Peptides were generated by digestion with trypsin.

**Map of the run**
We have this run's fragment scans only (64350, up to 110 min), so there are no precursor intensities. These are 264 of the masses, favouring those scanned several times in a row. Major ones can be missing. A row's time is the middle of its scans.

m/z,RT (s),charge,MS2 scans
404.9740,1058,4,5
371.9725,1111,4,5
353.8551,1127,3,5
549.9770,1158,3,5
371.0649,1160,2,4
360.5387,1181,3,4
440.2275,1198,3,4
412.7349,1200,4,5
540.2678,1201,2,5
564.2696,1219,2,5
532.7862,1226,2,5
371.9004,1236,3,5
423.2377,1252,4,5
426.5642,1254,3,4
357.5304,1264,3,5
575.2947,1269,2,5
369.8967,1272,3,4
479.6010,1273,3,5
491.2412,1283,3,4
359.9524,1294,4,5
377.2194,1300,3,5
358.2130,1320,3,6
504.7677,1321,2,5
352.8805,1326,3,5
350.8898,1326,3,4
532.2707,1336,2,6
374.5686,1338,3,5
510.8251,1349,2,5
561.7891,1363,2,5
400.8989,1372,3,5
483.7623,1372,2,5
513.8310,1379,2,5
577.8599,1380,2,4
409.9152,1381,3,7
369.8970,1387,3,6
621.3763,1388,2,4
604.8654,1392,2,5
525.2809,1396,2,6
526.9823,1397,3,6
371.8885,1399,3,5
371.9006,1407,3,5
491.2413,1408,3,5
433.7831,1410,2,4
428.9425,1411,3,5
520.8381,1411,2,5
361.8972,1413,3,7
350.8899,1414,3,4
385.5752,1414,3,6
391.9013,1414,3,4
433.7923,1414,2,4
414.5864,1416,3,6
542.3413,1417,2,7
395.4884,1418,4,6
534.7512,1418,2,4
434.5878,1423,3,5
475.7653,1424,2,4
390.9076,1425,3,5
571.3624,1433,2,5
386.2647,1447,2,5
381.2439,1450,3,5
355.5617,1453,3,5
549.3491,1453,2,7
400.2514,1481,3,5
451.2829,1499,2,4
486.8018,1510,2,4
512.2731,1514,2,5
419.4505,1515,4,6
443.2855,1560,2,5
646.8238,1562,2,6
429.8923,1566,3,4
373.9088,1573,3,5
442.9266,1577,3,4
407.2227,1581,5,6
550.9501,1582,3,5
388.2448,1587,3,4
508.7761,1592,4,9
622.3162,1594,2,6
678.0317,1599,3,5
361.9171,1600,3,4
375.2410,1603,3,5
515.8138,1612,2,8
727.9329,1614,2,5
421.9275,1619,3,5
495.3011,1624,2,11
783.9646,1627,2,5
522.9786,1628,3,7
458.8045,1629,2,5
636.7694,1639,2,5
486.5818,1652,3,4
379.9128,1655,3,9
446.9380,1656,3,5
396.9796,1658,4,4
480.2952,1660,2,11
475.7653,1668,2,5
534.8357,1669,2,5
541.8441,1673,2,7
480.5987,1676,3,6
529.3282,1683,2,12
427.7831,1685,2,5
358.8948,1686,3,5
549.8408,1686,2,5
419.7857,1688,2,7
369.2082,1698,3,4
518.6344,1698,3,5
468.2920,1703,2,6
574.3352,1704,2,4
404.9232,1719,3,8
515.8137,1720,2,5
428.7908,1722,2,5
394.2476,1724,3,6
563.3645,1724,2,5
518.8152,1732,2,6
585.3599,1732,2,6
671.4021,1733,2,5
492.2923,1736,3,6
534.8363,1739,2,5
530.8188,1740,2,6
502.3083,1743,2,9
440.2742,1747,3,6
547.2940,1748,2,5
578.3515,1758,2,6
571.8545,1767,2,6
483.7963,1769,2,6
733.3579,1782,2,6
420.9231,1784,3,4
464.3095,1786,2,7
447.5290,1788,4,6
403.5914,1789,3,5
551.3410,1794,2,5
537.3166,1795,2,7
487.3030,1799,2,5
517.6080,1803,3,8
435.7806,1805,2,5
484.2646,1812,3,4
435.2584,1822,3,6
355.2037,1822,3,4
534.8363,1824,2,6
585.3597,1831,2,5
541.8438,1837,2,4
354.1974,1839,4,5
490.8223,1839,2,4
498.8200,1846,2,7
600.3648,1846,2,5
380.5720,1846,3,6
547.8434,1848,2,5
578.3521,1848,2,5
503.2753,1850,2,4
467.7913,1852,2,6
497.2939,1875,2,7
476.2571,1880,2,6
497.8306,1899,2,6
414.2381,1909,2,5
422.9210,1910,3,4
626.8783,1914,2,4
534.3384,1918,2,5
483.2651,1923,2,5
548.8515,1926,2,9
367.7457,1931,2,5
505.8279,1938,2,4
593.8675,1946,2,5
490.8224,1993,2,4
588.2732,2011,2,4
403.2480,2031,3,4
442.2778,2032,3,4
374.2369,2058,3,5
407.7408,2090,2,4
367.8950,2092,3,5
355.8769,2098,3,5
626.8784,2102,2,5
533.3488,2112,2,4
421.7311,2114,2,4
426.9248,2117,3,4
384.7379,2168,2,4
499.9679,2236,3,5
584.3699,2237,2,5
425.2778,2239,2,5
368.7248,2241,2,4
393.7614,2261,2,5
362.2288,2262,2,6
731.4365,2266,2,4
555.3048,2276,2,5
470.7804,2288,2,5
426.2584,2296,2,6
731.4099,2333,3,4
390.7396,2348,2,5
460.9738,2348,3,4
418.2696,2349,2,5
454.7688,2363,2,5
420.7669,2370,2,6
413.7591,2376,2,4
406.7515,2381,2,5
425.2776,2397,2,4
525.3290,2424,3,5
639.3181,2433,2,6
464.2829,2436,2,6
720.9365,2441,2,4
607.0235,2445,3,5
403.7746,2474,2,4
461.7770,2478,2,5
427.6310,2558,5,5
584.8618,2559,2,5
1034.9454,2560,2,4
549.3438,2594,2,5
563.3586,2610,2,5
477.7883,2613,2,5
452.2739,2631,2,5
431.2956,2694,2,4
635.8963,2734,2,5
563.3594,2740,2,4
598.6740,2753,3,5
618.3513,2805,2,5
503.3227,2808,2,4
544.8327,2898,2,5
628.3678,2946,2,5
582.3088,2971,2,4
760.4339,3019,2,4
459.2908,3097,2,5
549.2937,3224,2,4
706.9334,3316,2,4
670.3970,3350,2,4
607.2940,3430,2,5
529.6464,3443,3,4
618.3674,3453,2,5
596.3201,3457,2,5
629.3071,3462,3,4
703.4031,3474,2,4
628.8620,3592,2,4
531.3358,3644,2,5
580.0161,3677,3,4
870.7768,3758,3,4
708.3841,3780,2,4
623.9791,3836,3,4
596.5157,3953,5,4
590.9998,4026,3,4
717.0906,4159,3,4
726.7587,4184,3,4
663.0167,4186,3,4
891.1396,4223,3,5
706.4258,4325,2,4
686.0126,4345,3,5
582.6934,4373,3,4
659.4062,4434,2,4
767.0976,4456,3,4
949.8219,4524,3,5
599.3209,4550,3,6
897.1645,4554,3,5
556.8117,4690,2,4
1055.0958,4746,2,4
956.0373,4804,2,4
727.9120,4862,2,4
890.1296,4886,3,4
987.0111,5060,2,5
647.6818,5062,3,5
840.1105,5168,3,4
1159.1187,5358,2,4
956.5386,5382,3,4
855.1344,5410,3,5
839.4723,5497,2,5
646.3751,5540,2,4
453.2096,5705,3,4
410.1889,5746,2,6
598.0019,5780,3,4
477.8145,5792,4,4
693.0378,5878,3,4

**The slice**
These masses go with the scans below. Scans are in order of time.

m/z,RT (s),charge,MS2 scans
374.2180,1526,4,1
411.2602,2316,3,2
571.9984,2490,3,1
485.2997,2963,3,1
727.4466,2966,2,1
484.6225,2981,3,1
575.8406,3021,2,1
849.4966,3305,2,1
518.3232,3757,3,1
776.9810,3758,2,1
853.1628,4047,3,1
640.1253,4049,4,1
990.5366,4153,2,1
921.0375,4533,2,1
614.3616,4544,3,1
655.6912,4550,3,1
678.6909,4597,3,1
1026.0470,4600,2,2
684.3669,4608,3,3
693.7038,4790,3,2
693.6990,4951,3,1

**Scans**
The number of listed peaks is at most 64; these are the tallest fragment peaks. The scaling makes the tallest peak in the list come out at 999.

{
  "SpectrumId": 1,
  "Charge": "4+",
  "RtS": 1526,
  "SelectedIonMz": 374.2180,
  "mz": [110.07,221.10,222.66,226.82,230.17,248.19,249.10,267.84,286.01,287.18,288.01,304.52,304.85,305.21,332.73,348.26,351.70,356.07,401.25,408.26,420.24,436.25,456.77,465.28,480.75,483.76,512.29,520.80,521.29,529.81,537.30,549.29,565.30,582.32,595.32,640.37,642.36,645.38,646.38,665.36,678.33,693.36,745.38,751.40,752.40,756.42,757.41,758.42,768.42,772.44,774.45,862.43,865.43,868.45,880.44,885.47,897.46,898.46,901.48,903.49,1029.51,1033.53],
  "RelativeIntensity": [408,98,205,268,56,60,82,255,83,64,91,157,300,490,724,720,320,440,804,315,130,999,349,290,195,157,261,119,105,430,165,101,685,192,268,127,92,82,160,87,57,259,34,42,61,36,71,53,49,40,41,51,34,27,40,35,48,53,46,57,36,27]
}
Best match: [+304.2071]-MEQHGK[+304.2071]R, probability 0.90
Marked peaks:
| m/z | ion |
|---|---|
| 110.07 | H immonium |
| 267.84 | y4^3+ |
| 305.21 | whole tag |
| 332.73 | y3^2+ |
| 401.25 | y4^2+ |
| 408.26 | a1 |
| 436.25 | b1 |
| 456.77 | y5-NH3^2+ |
| 465.28 | y5^2+ |
| 520.80 | y6-H2O^2+ |
| 521.29 | y6-NH3^2+ |
| 529.81 | y6^2+ |
| 537.30 | a2 |
| 565.30 | b2 |
| 665.36 | a3 |
| 693.36 | b3 |

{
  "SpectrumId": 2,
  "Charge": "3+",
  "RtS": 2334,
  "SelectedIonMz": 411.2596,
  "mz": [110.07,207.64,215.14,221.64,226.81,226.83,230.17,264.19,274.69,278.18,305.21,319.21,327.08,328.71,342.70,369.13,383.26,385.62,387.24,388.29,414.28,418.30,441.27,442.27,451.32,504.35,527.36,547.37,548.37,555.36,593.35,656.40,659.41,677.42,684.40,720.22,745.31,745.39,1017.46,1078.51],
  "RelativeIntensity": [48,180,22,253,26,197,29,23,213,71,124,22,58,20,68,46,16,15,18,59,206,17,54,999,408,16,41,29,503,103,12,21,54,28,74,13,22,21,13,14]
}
Best match: [+304.2071]-LQELGPLR selected as M+2, probability 0.65
Marked peaks:
| m/z | ion |
|---|---|
| 221.64 | y4^2+ |
| 278.18 | y5^2+ |
| 305.21 | whole tag |
| 342.70 | y6^2+ |
| 418.30 | b1 |
| 442.27 | y4 |
| 555.36 | y5 |
| 684.40 | y6 |

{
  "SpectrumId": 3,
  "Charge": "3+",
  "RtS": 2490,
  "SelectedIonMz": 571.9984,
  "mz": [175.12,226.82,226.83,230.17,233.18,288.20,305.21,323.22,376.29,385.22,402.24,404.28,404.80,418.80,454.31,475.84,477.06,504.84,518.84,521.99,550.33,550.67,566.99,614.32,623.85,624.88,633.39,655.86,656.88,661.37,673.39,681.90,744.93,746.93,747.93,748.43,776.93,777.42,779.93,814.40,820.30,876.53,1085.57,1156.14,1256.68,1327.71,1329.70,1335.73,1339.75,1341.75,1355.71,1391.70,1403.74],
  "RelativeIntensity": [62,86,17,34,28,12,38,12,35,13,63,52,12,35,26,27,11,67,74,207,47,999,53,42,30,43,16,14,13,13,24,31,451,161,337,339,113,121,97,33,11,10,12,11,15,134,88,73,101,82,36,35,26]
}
Best match: [+304.2071]-VK[+304.2071]AEM[+15.9949]ENLR, probability 0.90
Marked peaks:
| m/z | ion |
|---|---|
| 175.12 | y1 |
| 288.20 | y2 |
| 305.21 | whole tag |
| 376.29 | a1 |
| 385.22 | y3-NH3 |
| 402.24 | y3 |
| 404.28 | b1 |
| 418.80 | b2^2+ |
| 454.31 | b3^2+ |
| 518.84 | b4^2+ |
| 550.67 | parent-CH4SO^3+ |
| 614.32 | y5-CH4SO |
| 623.85 | y8-CH4SO^2+ |
| 655.86 | y8^2+ |
| 656.88 | b6^2+ |
| 814.40 | y7-CH4SO |

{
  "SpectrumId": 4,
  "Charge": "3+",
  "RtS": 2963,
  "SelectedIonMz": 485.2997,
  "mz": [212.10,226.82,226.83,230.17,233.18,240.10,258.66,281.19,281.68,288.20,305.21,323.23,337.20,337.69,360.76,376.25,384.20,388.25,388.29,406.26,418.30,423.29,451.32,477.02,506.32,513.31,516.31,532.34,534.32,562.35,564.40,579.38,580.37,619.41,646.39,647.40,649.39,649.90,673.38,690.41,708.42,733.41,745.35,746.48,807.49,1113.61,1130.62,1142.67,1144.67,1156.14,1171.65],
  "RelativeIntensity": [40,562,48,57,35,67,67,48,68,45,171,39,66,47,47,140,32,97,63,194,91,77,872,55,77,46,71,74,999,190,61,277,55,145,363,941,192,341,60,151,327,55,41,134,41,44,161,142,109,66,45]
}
Best match: [+304.2071]-TQLVEQK[+304.2071], probability 0.99
Marked peaks:
| m/z | ion |
|---|---|
| 281.68 | y2-NH3^2+ |
| 305.21 | whole tag |
| 406.26 | b1 |
| 451.32 | y1 |
| 506.32 | a2 |
| 516.31 | b2-H2O |
| 534.32 | b2 |
| 562.35 | y2-NH3 |
| 579.38 | y2 |
| 619.41 | a3 |
| 647.40 | b3 |
| 690.41 | y3-H2O |
| 708.42 | y3 |
| 746.48 | b4 |
| 807.49 | y4 |

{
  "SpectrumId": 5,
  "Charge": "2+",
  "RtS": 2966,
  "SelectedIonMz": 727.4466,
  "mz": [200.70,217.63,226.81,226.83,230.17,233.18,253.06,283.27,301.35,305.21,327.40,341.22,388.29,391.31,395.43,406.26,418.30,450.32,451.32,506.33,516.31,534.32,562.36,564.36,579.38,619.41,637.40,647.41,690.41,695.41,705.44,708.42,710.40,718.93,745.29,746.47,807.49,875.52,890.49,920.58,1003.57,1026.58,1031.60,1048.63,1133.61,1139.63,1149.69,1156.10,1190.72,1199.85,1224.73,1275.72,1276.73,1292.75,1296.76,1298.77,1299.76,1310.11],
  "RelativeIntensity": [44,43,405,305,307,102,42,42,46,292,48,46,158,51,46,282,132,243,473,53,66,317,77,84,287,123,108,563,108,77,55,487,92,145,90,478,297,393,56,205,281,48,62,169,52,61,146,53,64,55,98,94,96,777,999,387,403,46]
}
Same neutral mass as scan 4, at another charge and at about the same time. Shared peaks include scan 4's b1, b2, b3, b4, y1, y2, y3 and y4.
Best match: [+304.2071]-TQLVEQK[+304.2071], probability 0.99
Marked peaks:
| m/z | ion |
|---|---|
| 305.21 | whole tag |
| 341.22 | int. QLV |
| 406.26 | b1 |
| 451.32 | y1 |
| 506.33 | a2 |
| 516.31 | b2-H2O |
| 534.32 | b2 |
| 562.36 | y2-NH3 |
| 579.38 | y2 |
| 619.41 | a3 |
| 647.41 | b3 |
| 690.41 | y3-H2O |
| 708.42 | y3 |
| 718.93 | parent-NH3^2+ |
| 746.47 | b4 |
| 807.49 | y4 |
| 875.52 | b5 |
| 920.58 | y5 |
| 1003.57 | b6 |
| 1031.60 | y6-NH3 |
| 1048.63 | y6 |

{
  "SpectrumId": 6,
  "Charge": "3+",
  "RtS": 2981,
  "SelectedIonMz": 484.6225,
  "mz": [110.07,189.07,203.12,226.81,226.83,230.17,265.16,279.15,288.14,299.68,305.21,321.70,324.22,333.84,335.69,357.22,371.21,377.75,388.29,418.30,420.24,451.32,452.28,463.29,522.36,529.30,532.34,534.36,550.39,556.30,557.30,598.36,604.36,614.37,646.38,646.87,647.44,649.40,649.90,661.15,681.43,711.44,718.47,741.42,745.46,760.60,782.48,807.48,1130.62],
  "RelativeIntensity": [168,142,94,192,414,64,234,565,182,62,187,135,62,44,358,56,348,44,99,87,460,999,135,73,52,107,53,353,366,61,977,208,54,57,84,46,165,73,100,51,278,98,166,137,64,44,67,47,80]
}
Best match: [+304.2071]-DHLALM[+15.9949]K[+304.2071], probability 0.99
Marked peaks:
| m/z | ion |
|---|---|
| 110.07 | H immonium |
| 279.15 | b2^2+ |
| 299.68 | y2^2+ |
| 305.21 | whole tag |
| 335.69 | b3^2+ |
| 371.21 | b4^2+ |
| 420.24 | b1 |
| 451.32 | y1 |
| 463.29 | parent-CH4SO^3+ |
| 529.30 | a2 |
| 534.36 | y2-CH4SO |
| 557.30 | b2 |
| 598.36 | y2 |
| 647.44 | y3-CH4SO |
| 711.44 | y3 |
| 718.47 | y4-CH4SO |
| 741.42 | b4 |
| 782.48 | y4 |

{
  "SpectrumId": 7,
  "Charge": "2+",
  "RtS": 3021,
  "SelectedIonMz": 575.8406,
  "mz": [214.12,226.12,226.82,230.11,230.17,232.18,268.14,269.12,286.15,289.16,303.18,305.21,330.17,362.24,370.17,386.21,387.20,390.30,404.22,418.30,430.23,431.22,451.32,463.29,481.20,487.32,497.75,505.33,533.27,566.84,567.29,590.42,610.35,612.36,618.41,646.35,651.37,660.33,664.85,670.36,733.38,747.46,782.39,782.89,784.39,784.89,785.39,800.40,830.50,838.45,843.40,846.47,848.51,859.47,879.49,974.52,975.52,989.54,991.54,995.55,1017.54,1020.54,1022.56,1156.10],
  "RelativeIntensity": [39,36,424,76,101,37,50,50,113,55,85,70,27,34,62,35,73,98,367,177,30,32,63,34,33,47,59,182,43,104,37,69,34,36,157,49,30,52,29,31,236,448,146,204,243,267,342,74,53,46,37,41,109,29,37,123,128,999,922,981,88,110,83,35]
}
Best match: [+304.2071]-LSLETQR, probability 0.99
Marked peaks:
| m/z | ion |
|---|---|
| 286.15 | y2-NH3 |
| 303.18 | y2 |
| 305.21 | whole tag |
| 330.17 | int. SLE |
| 386.21 | y3-H2O |
| 387.20 | y3-NH3 |
| 390.30 | a1 |
| 404.22 | y3 |
| 418.30 | b1 |
| 431.22 | int. SLET |
| 487.32 | b2-H2O |
| 505.33 | b2 |
| 533.27 | y4 |
| 566.84 | parent-H2O^2+ |
| 590.42 | a3 |
| 618.41 | b3 |
| 646.35 | y5 |
| 733.38 | y6 |
| 747.46 | b4 |
| 830.50 | b5-H2O |
| 848.51 | b5 |

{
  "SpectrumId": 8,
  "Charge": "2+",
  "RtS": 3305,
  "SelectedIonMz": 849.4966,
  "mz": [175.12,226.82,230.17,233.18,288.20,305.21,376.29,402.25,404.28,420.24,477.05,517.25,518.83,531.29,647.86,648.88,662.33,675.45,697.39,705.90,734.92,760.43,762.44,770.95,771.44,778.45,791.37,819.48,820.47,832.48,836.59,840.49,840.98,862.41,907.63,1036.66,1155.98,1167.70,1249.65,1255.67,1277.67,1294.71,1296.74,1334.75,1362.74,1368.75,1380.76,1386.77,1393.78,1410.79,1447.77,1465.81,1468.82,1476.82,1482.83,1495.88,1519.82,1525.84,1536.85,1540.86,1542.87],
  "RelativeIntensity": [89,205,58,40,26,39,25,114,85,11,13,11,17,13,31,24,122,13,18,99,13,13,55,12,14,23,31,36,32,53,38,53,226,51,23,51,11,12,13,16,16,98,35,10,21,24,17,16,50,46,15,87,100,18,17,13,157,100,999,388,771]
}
Against scan 3, the neutral mass is about 15.99 Da lighter. Shared peaks include scan 3's b1, b4^2+, y1, y2 and y3. Moved by the same mass, divided by the ion's charge: that scan's b6^2+ to 648.88, y8^2+ to 647.86.
Best match: [+304.2071]-VK[+304.2071]AEMENLR, probability 0.99
Marked peaks:
| m/z | ion |
|---|---|
| 175.12 | y1 |
| 288.20 | y2 |
| 305.21 | whole tag |
| 376.29 | a1 |
| 402.25 | y3 |
| 404.28 | b1 |
| 518.83 | b4^2+ |
| 531.29 | y4 |
| 647.86 | y8^2+ |
| 648.88 | b6^2+ |
| 662.33 | y5 |
| 697.39 | b7-NH3^2+ |
| 705.90 | b7^2+ |
| 762.44 | b8^2+ |
| 791.37 | y6 |
| 836.59 | b2 |
| 840.49 | parent-H2O^2+ |
| 840.98 | parent-NH3^2+ |
| 862.41 | y7 |
| 907.63 | b3 |
| 1036.66 | b4 |
| 1167.70 | b5 |
| 1294.71 | y8 |
| 1296.74 | b6 |
| 1393.78 | b7-NH3 |
| 1410.79 | b7 |

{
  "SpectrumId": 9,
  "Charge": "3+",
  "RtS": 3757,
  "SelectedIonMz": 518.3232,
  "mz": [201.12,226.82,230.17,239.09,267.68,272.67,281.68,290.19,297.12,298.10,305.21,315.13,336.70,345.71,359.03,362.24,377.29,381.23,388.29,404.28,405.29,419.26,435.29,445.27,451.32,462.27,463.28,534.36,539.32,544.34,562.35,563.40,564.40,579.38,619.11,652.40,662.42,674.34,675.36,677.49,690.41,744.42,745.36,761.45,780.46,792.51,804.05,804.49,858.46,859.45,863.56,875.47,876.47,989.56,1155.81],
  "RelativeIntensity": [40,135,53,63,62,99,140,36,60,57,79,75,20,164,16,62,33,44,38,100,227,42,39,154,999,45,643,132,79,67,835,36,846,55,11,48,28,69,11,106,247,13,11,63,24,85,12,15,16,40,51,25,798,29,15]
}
Best match: [+304.2071]-GTVQADILK[+304.2071], probability 0.99
Marked peaks:
| m/z | ion |
|---|---|
| 201.12 | int. TV |
| 305.21 | whole tag |
| 315.13 | int. QAD |
| 362.24 | b1 |
| 435.29 | a2 |
| 445.27 | b2-H2O |
| 451.32 | y1 |
| 463.28 | b2 |
| 534.36 | a3 |
| 544.34 | b3-H2O |
| 562.35 | b3 |
| 564.40 | y2 |
| 662.42 | a4 |
| 677.49 | y3 |
| 690.41 | b4 |
| 744.42 | b5-NH3 |
| 761.45 | b5 |
| 792.51 | y4 |
| 858.46 | b6-H2O |
| 859.45 | b6-NH3 |
| 863.56 | y5 |
| 876.47 | b6 |
| 989.56 | b7 |

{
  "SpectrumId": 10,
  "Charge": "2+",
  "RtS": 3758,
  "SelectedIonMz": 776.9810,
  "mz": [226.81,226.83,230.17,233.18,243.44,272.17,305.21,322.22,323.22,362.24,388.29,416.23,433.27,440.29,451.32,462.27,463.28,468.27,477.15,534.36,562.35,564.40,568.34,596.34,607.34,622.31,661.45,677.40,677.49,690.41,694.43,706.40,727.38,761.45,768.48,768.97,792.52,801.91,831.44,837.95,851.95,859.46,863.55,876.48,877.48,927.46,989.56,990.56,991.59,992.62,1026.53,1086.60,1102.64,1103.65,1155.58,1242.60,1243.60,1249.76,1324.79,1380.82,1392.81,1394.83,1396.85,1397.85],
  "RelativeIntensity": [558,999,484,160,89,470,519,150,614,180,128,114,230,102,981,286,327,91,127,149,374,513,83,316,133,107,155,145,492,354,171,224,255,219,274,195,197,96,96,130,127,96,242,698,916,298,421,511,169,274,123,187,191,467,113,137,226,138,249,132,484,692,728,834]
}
The same neutral mass as scan 9, at another charge and at about the same time. Shared peaks include scan 9's b5, b6, b7, y1, y2, y3, y4 and y5.
Best match: [+304.2071]-GTVQADILK[+304.2071], probability 0.99
Marked peaks:
| m/z | ion |
|---|---|
| 305.21 | whole tag |
| 362.24 | b1 |
| 451.32 | y1 |
| 463.28 | b2 |
| 534.36 | a3 |
| 562.35 | b3 |
| 564.40 | y2 |
| 677.49 | y3 |
| 690.41 | b4 |
| 761.45 | b5 |
| 792.52 | y4 |
| 863.55 | y5 |
| 876.48 | b6 |
| 989.56 | b7 |
| 990.56 | b7 M+1 |
| 1102.64 | b8 |

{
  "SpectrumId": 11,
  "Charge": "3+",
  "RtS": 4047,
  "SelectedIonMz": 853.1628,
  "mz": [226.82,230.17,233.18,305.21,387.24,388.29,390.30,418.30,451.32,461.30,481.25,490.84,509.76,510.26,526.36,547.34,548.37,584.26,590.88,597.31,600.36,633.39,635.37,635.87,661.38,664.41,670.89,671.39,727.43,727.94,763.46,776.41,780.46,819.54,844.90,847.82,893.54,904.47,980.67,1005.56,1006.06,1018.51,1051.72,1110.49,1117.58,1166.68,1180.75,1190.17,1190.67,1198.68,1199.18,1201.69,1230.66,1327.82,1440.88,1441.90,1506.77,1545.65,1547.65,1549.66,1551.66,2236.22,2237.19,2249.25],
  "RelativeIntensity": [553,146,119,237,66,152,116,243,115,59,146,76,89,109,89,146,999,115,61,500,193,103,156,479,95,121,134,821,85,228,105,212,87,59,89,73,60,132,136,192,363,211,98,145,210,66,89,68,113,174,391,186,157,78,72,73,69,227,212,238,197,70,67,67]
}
Best match: [+304.2071]-IENDQGGVIFEAK[+304.2071]PK[+304.2071], probability 0.99
Marked peaks:
| m/z | ion |
|---|---|
| 305.21 | whole tag |
| 390.30 | a1 |
| 418.30 | b1 |
| 451.32 | y1 |
| 490.84 | y3^2+ |
| 526.36 | y4^2+ |
| 547.34 | b2 |
| 548.37 | y2 |
| 590.88 | y5^2+ |
| 633.39 | a3 |
| 661.38 | b3 |
| 664.41 | y6^2+ |
| 776.41 | b4 |
| 780.46 | int. FEAK[+304.2071] |
| 904.47 | b5 |
| 980.67 | y3 |
| 1005.56 | b13^2+ |
| 1006.06 | b13^2+ M+1 |
| 1018.51 | b7 |
| 1051.72 | y4 |
| 1117.58 | b8 |
| 1180.75 | y5 |
| 1230.66 | b9 |
| 1327.82 | y6 |
| 1506.77 | b11 |

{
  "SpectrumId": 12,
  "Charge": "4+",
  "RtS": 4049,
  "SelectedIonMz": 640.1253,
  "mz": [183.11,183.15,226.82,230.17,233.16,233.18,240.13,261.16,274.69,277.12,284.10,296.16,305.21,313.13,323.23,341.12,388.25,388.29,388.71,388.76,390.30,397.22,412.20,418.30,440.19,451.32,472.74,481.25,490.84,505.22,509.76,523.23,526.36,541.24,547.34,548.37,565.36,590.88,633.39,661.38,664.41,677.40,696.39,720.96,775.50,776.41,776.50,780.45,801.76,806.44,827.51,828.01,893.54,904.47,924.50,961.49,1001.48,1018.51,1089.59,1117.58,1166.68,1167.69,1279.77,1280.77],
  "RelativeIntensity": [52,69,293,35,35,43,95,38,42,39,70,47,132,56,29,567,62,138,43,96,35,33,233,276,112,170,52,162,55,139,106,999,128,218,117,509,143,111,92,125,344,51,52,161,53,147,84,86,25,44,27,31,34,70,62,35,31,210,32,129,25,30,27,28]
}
Same neutral mass as scan 11, at another charge and at about the same time. Shared peaks include scan 11's b7, b8, y1, y2, y3^2+, y4^2+, y5^2+ and y6^2+.
Best match: [+304.2071]-IENDQGGVIFEAK[+304.2071]PK[+304.2071], probability 0.99
Marked peaks:
| m/z | ion |
|---|---|
| 274.69 | y2^2+ |
| 305.21 | whole tag |
| 390.30 | a1 |
| 418.30 | b1 |
| 451.32 | y1 |
| 490.84 | y3^2+ |
| 526.36 | y4^2+ |
| 547.34 | b2 |
| 548.37 | y2 |
| 590.88 | y5^2+ |
| 633.39 | a3 |
| 661.38 | b3 |
| 664.41 | y6^2+ |
| 720.96 | y7^2+ |
| 776.41 | b4 |
| 780.45 | int. FEAK[+304.2071] |
| 827.51 | y10^2+ |
| 828.01 | y10^2+ M+1 |
| 904.47 | b5 |
| 961.49 | b6 |
| 1001.48 | b7-NH3 |
| 1018.51 | b7 |
| 1089.59 | a8 |
| 1117.58 | b8 |

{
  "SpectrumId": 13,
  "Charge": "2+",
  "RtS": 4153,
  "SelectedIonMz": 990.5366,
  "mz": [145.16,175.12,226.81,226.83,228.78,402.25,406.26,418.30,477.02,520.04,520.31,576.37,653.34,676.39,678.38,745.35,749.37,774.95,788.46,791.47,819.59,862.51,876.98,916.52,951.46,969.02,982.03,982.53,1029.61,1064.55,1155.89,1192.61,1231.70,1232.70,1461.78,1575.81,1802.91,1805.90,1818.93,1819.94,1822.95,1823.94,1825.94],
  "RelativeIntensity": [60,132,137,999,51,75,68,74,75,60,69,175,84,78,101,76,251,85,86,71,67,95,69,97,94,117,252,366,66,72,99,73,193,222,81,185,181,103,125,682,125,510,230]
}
Best match: [+304.2071]-TNNDTTLQLSSVLNR, probability 0.99
Marked peaks:
| m/z | ion |
|---|---|
| 175.12 | y1 |
| 402.25 | y3 |
| 406.26 | b1 |
| 520.31 | b2 |
| 749.37 | b4 |
| 788.46 | y7 |
| 916.52 | y8 |
| 951.46 | b6 |
| 982.03 | parent-NH3^2+ |
| 982.53 | parent-NH3^2+ M+1 |
| 1029.61 | y9 |
| 1064.55 | b7 |
| 1192.61 | b8 |
| 1231.70 | y11 |
| 1232.70 | y11 M+1 |

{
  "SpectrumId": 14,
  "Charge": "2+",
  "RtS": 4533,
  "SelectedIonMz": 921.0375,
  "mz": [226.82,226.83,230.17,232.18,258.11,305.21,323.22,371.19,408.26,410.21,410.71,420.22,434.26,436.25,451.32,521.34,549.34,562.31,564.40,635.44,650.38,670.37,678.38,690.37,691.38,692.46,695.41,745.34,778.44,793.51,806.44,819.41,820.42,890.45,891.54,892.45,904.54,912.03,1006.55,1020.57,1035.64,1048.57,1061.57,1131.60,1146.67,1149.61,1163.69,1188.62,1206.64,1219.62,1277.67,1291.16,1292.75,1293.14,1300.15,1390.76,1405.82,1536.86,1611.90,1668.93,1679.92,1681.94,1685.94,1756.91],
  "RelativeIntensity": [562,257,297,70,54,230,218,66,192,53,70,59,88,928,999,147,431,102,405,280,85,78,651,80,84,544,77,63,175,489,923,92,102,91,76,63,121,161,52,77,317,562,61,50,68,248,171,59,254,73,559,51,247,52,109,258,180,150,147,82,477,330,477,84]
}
Best match: [+304.2071]-MIEQIETGAIK[+304.2071], probability 0.99
Marked peaks:
| m/z | ion |
|---|---|
| 258.11 | int. EQ |
| 305.21 | whole tag |
| 371.19 | int. IEQ |
| 408.26 | a1 |
| 436.25 | b1 |
| 451.32 | y1 |
| 521.34 | a2 |
| 549.34 | b2 |
| 564.40 | y2 |
| 635.44 | y3 |
| 650.38 | a3 |
| 678.38 | b3 |
| 692.46 | y4 |
| 778.44 | a4 |
| 793.51 | y5 |
| 806.44 | b4 |
| 904.54 | y6-H2O |
| 912.03 | parent-H2O^2+ |
| 1020.57 | a6 |
| 1035.64 | y7 |
| 1048.57 | b6 |
| 1131.60 | b7-H2O |
| 1146.67 | y8-NH3 |
| 1149.61 | b7 |
| 1163.69 | y8 |
| 1188.62 | b8-H2O |
| 1206.64 | b8 |
| 1277.67 | b9 |
| 1390.76 | b10 |
| 1405.82 | y10 |

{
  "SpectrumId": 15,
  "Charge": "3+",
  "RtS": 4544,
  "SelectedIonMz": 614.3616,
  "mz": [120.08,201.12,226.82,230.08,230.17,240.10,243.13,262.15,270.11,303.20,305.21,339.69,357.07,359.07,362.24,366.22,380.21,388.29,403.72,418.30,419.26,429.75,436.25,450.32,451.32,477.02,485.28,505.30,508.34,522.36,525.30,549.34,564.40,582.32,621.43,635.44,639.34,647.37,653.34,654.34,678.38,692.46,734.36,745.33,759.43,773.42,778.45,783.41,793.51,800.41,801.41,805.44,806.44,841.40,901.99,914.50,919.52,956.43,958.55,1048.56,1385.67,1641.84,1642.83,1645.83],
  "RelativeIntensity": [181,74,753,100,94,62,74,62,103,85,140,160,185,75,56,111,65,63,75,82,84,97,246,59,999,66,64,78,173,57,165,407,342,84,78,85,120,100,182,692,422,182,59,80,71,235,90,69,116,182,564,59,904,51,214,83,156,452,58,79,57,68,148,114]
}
Same neutral mass as scan 14, in a different charge state and at about the same time. Recurring here: scan 14's b3, b4, b6, y1, y2, y3, y4 and y5.
Best match: [+304.2071]-MIEQIETGAIK[+304.2071], probability 0.99
Marked peaks:
| m/z | ion |
|---|---|
| 305.21 | whole tag |
| 436.25 | b1 |
| 451.32 | y1 |
| 549.34 | b2 |
| 564.40 | y2 |
| 635.44 | y3 |
| 678.38 | b3 |
| 692.46 | y4 |
| 778.45 | a4 |
| 793.51 | y5 |
| 806.44 | b4 |
| 919.52 | b5 |
| 1048.56 | b6 |

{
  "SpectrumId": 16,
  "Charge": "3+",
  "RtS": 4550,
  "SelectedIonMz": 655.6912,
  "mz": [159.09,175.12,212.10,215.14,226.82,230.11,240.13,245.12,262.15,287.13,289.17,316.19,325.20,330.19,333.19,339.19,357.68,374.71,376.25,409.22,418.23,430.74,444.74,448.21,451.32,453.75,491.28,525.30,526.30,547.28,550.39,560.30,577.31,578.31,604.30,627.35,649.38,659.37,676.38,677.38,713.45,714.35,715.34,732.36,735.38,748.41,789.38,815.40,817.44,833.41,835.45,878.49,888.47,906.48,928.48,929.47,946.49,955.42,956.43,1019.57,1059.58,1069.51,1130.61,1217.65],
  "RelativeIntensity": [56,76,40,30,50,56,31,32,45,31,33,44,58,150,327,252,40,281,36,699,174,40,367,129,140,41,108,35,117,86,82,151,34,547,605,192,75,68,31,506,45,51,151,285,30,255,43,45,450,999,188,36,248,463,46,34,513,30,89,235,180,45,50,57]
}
Best match: [+304.2071]-ADSVASALITQGVDASR, probability 0.99
Marked peaks:
| m/z | ion |
|---|---|
| 175.12 | y1 |
| 212.10 | int. TQ-H2O |
| 215.14 | int. IT |
| 230.11 | int. TQ |
| 245.12 | y2-NH3 |
| 262.15 | y2 |
| 287.13 | int. TQG |
| 333.19 | y3 |
| 357.68 | y7-H2O^2+ |
| 376.25 | b1 |
| 448.21 | y4 |
| 491.28 | b2 |
| 547.28 | y5 |
| 560.30 | b3-H2O |
| 578.31 | b3 |
| 604.30 | y6 |
| 649.38 | a4 |
| 659.37 | b4-H2O |
| 677.38 | b4 |
| 714.35 | y7-H2O |
| 715.34 | y7-NH3 |
| 732.36 | y7 |
| 748.41 | b5 |
| 815.40 | y8-H2O |
| 817.44 | b6-H2O |
| 833.41 | y8 |
| 835.45 | b6 |
| 878.49 | a7 |
| 888.47 | b7-H2O |
| 906.48 | b7 |
| 928.48 | y9-H2O |
| 929.47 | y9-NH3 |
| 946.49 | y9 |
| 1019.57 | b8 |
| 1059.58 | y10 |
| 1130.61 | y11 |
| 1217.65 | y12 |

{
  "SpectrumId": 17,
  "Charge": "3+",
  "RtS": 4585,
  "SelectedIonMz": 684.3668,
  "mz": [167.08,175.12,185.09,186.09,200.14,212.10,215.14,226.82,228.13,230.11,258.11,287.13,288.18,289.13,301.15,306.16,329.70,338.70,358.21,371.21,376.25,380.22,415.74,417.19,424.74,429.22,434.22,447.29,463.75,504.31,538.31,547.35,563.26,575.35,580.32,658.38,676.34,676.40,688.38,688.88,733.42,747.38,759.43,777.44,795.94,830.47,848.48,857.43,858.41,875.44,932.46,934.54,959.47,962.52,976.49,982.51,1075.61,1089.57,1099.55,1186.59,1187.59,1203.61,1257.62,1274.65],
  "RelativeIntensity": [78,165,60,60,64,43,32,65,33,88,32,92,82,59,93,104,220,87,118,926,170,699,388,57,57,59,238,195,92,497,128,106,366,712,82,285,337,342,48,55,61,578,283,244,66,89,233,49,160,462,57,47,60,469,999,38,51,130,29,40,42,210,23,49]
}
Best match: [+304.2071]-AAGATTANITQAIEQMR, probability 0.99
Marked peaks:
| m/z | ion |
|---|---|
| 175.12 | y1 |
| 186.09 | int. AN |
| 200.14 | int. NI-CO |
| 212.10 | int. TQ-H2O |
| 215.14 | int. IT |
| 228.13 | int. NI |
| 230.11 | int. TQ |
| 258.11 | int. EQ |
| 287.13 | int. TAN |
| 289.13 | y2-NH3 |
| 301.15 | int. TQA |
| 306.16 | y2 |
| 376.25 | b1 |
| 417.19 | y3-NH3 |
| 429.22 | y7-H2O^2+ |
| 434.22 | y3 |
| 447.29 | b2 |
| 504.31 | b3 |
| 547.35 | a4 |
| 563.26 | y4 |
| 575.35 | b4 |
| 658.38 | b5-H2O |
| 676.34 | y5 |
| 676.40 | b5 |
| 747.38 | y6 |
| 759.43 | b6-H2O |
| 777.44 | b6 |
| 830.47 | b7-H2O |
| 848.48 | b7 |
| 857.43 | y7-H2O |
| 858.41 | y7-NH3 |
| 875.44 | y7 |
| 959.47 | y8-NH3 |
| 962.52 | b8 |
| 976.49 | y8 |
| 1075.61 | b9 |
| 1089.57 | y9 |
| 1186.59 | y10-NH3 |
| 1187.59 | y10-NH3 M+1 |
| 1203.61 | y10 |
| 1257.62 | y11-NH3 |
| 1274.65 | y11 |

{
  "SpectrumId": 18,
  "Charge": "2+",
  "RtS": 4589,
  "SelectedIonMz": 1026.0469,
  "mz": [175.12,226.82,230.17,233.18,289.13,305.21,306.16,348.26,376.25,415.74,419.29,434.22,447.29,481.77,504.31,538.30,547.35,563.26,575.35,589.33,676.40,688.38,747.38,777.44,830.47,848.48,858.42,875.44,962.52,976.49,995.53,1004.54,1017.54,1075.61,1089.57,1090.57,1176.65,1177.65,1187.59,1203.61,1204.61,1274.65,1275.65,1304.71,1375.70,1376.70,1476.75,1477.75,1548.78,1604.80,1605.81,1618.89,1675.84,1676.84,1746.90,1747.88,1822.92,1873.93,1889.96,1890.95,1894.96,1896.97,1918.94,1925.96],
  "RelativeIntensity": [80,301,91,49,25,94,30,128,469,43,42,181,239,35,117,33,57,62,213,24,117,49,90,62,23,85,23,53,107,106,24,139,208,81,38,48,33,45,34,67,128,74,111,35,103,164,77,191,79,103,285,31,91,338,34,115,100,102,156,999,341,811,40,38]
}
The same neutral mass as scan 17, at another charge and at about the same time. The peaks in common include that scan's y3, y4, y6, y7, y8, y9, y10 and y11.
Best match: [+304.2071]-AAGATTANITQAIEQMR, probability 0.99
Marked peaks:
| m/z | ion |
|---|---|
| 175.12 | y1 |
| 289.13 | y2-NH3 |
| 305.21 | whole tag |
| 306.16 | y2 |
| 348.26 | a1 |
| 376.25 | b1 |
| 419.29 | a2 |
| 434.22 | y3 |
| 447.29 | b2 |
| 504.31 | b3 |
| 547.35 | a4 |
| 563.26 | y4 |
| 575.35 | b4 |
| 676.40 | b5 |
| 747.38 | y6 |
| 777.44 | b6 |
| 830.47 | b7-H2O |
| 848.48 | b7 |
| 858.42 | y7-NH3 |
| 875.44 | y7 |
| 962.52 | b8 |
| 976.49 | y8 |
| 1017.54 | parent-NH3^2+ |
| 1075.61 | b9 |
| 1089.57 | y9 |
| 1090.57 | y9 M+1 |
| 1176.65 | b10 |
| 1177.65 | b10 M+1 |
| 1203.61 | y10 |
| 1274.65 | y11 |
| 1275.65 | y11 M+1 |
| 1304.71 | b11 |
| 1375.70 | y12 |
| 1376.70 | y12 M+1 |
| 1476.75 | y13 |
| 1604.80 | y15 |
| 1675.84 | y16 |

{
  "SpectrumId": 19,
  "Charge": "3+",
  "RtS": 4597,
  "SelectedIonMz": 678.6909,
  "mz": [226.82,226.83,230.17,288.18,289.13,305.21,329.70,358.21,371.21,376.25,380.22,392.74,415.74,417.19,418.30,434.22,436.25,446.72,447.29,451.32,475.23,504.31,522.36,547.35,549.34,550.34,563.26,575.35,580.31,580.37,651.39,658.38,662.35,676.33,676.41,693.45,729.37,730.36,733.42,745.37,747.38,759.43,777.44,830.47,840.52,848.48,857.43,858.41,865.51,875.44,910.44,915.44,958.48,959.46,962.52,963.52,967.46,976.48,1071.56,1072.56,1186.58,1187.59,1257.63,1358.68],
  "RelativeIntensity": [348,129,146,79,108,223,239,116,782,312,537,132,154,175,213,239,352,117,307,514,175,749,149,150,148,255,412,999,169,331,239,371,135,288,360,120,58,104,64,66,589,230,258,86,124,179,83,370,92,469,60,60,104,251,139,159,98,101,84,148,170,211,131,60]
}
Best match: no peptide assigned

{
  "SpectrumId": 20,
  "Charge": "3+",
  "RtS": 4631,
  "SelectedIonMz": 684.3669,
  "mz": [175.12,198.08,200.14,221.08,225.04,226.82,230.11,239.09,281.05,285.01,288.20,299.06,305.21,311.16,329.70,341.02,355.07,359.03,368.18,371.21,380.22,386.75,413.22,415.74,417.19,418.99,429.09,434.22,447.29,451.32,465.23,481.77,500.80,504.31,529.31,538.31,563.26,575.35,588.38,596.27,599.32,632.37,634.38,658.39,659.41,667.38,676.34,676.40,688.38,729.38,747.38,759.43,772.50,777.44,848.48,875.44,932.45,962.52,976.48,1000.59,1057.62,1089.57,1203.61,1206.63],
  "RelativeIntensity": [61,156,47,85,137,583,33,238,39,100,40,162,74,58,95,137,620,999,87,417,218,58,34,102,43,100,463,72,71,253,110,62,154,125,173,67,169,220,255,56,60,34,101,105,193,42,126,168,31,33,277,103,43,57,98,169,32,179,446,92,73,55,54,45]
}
The same precursor as scan 17. Shared peaks include that scan's y3, y4, y5, y6, y7, y8, y9 and y10.
Best match: [+304.2071]-AAGATTANITQAIEQMR, probability 0.99
Marked peaks:
| m/z | ion |
|---|---|
| 175.12 | y1 |
| 230.11 | int. GAT |
| 305.21 | whole tag |
| 417.19 | y3-NH3 |
| 434.22 | y3 |
| 447.29 | b2 |
| 504.31 | b3 |
| 563.26 | y4 |
| 575.35 | b4 |
| 658.39 | b5-H2O |
| 676.34 | y5 |
| 747.38 | y6 |
| 759.43 | b6-H2O |
| 777.44 | b6 |
| 848.48 | b7 |
| 875.44 | y7 |
| 962.52 | b8 |
| 976.48 | y8 |
| 1089.57 | y9 |
| 1203.61 | y10 |

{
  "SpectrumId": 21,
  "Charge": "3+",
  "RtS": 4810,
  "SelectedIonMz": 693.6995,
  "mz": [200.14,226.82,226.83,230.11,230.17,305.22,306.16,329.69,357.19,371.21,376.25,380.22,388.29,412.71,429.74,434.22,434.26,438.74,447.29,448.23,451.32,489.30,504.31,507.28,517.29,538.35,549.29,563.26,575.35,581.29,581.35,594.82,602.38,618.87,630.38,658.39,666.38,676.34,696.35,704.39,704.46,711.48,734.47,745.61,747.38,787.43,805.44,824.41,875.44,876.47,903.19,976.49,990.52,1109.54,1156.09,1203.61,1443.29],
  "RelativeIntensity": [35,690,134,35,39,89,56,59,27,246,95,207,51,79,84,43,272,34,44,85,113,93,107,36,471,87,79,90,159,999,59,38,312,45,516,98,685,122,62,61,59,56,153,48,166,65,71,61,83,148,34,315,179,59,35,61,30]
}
Against scan 18, this peptide measures about 28.00 Da heavier. Shared peaks include that scan's b4, y2, y3, y4, y6, y7, y8 and y10. Moved by the same mass: that scan's b5 to 704.39, b6 to 805.44, b7 to 876.47, b8 to 990.52.
Best match: [+304.2071]-AAGAT[+27.9949]TANITQAIEQMR, probability 0.55 / [+304.2071]-AAGATT[+27.9949]ANITQAIEQMR, probability 0.35
Marked peaks under the best match:
| m/z | ion |
|---|---|
| 305.22 | whole tag |
| 306.16 | y2 |
| 376.25 | b1 |
| 434.22 | y3 |
| 447.29 | b2 |
| 504.31 | b3 |
| 563.26 | y4 |
| 575.35 | b4 |
| 676.34 | y5 |
| 704.39 | b5 |
| 747.38 | y6 |
| 787.43 | b6-H2O |
| 805.44 | b6 |
| 875.44 | y7 |
| 876.47 | b7 |
| 976.49 | y8 |
| 990.52 | b8 |
| 1203.61 | y10 |

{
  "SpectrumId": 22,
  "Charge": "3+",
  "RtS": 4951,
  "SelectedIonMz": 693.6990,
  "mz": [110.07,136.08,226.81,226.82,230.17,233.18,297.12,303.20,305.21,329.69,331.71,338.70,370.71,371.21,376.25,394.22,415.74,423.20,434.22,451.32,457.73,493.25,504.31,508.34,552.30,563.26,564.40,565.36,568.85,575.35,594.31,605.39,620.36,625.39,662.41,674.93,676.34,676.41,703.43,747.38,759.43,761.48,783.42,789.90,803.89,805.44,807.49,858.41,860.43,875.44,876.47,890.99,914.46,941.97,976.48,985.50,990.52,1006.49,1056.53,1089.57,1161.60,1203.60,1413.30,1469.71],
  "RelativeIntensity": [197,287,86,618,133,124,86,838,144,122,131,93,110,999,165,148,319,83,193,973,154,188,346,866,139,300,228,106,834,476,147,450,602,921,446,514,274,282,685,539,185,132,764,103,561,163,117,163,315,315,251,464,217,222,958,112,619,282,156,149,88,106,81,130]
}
Compared with scan 18, the neutral mass is about 28.00 Da heavier. Recurring here: scan 18's b5, y3, y4, y6, y7, y8, y9 and y10. Moved by the same mass: that scan's b6 to 805.44, b7 to 876.47, b8 to 990.52.
Best match: [+304.2071]-AAGATT[+27.9949]ANITQAIEQMR, probability 0.70 / [+304.2071]-AAGAT[+27.9949]TANITQAIEQMR, probability 0.20
Marked peaks under the best match:
| m/z | ion |
|---|---|
| 305.21 | whole tag |
| 376.25 | b1 |
| 434.22 | y3 |
| 504.31 | b3 |
| 563.26 | y4 |
| 575.35 | b4 |
| 676.34 | y5 |
| 676.41 | b5 |
| 747.38 | y6 |
| 805.44 | b6 |
| 858.41 | y7-NH3 |
| 875.44 | y7 |
| 876.47 | b7 |
| 976.48 | y8 |
| 990.52 | b8 |
| 1089.57 | y9 |
| 1203.60 | y10 |

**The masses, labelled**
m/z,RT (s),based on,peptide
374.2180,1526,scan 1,[+304.2071]-MEQHGK[+304.2071]R
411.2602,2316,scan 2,[+304.2071]-LQELGPLR selected as M+2 (uncertain)
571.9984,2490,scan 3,[+304.2071]-VK[+304.2071]AEM[+15.9949]ENLR
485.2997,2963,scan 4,[+304.2071]-TQLVEQK[+304.2071]
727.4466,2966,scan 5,[+304.2071]-TQLVEQK[+304.2071]
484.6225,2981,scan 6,[+304.2071]-DHLALM[+15.9949]K[+304.2071]
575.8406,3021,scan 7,[+304.2071]-LSLETQR
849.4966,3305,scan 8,[+304.2071]-VK[+304.2071]AEMENLR
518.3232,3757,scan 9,[+304.2071]-GTVQADILK[+304.2071]
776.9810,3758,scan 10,[+304.2071]-GTVQADILK[+304.2071]
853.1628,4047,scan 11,[+304.2071]-IENDQGGVIFEAK[+304.2071]PK[+304.2071]
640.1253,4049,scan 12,[+304.2071]-IENDQGGVIFEAK[+304.2071]PK[+304.2071]
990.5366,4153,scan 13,[+304.2071]-TNNDTTLQLSSVLNR
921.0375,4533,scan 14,[+304.2071]-MIEQIETGAIK[+304.2071]
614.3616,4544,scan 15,[+304.2071]-MIEQIETGAIK[+304.2071]
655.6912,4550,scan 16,[+304.2071]-ADSVASALITQGVDASR
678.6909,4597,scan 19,unlabelled
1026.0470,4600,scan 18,[+304.2071]-AAGATTANITQAIEQMR
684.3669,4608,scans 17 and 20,[+304.2071]-AAGATTANITQAIEQMR
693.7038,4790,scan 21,[+304.2071]-AAGAT[+27.9949]TANITQAIEQMR (site uncertain)
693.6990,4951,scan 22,[+304.2071]-AAGATT[+27.9949]ANITQAIEQMR (site uncertain)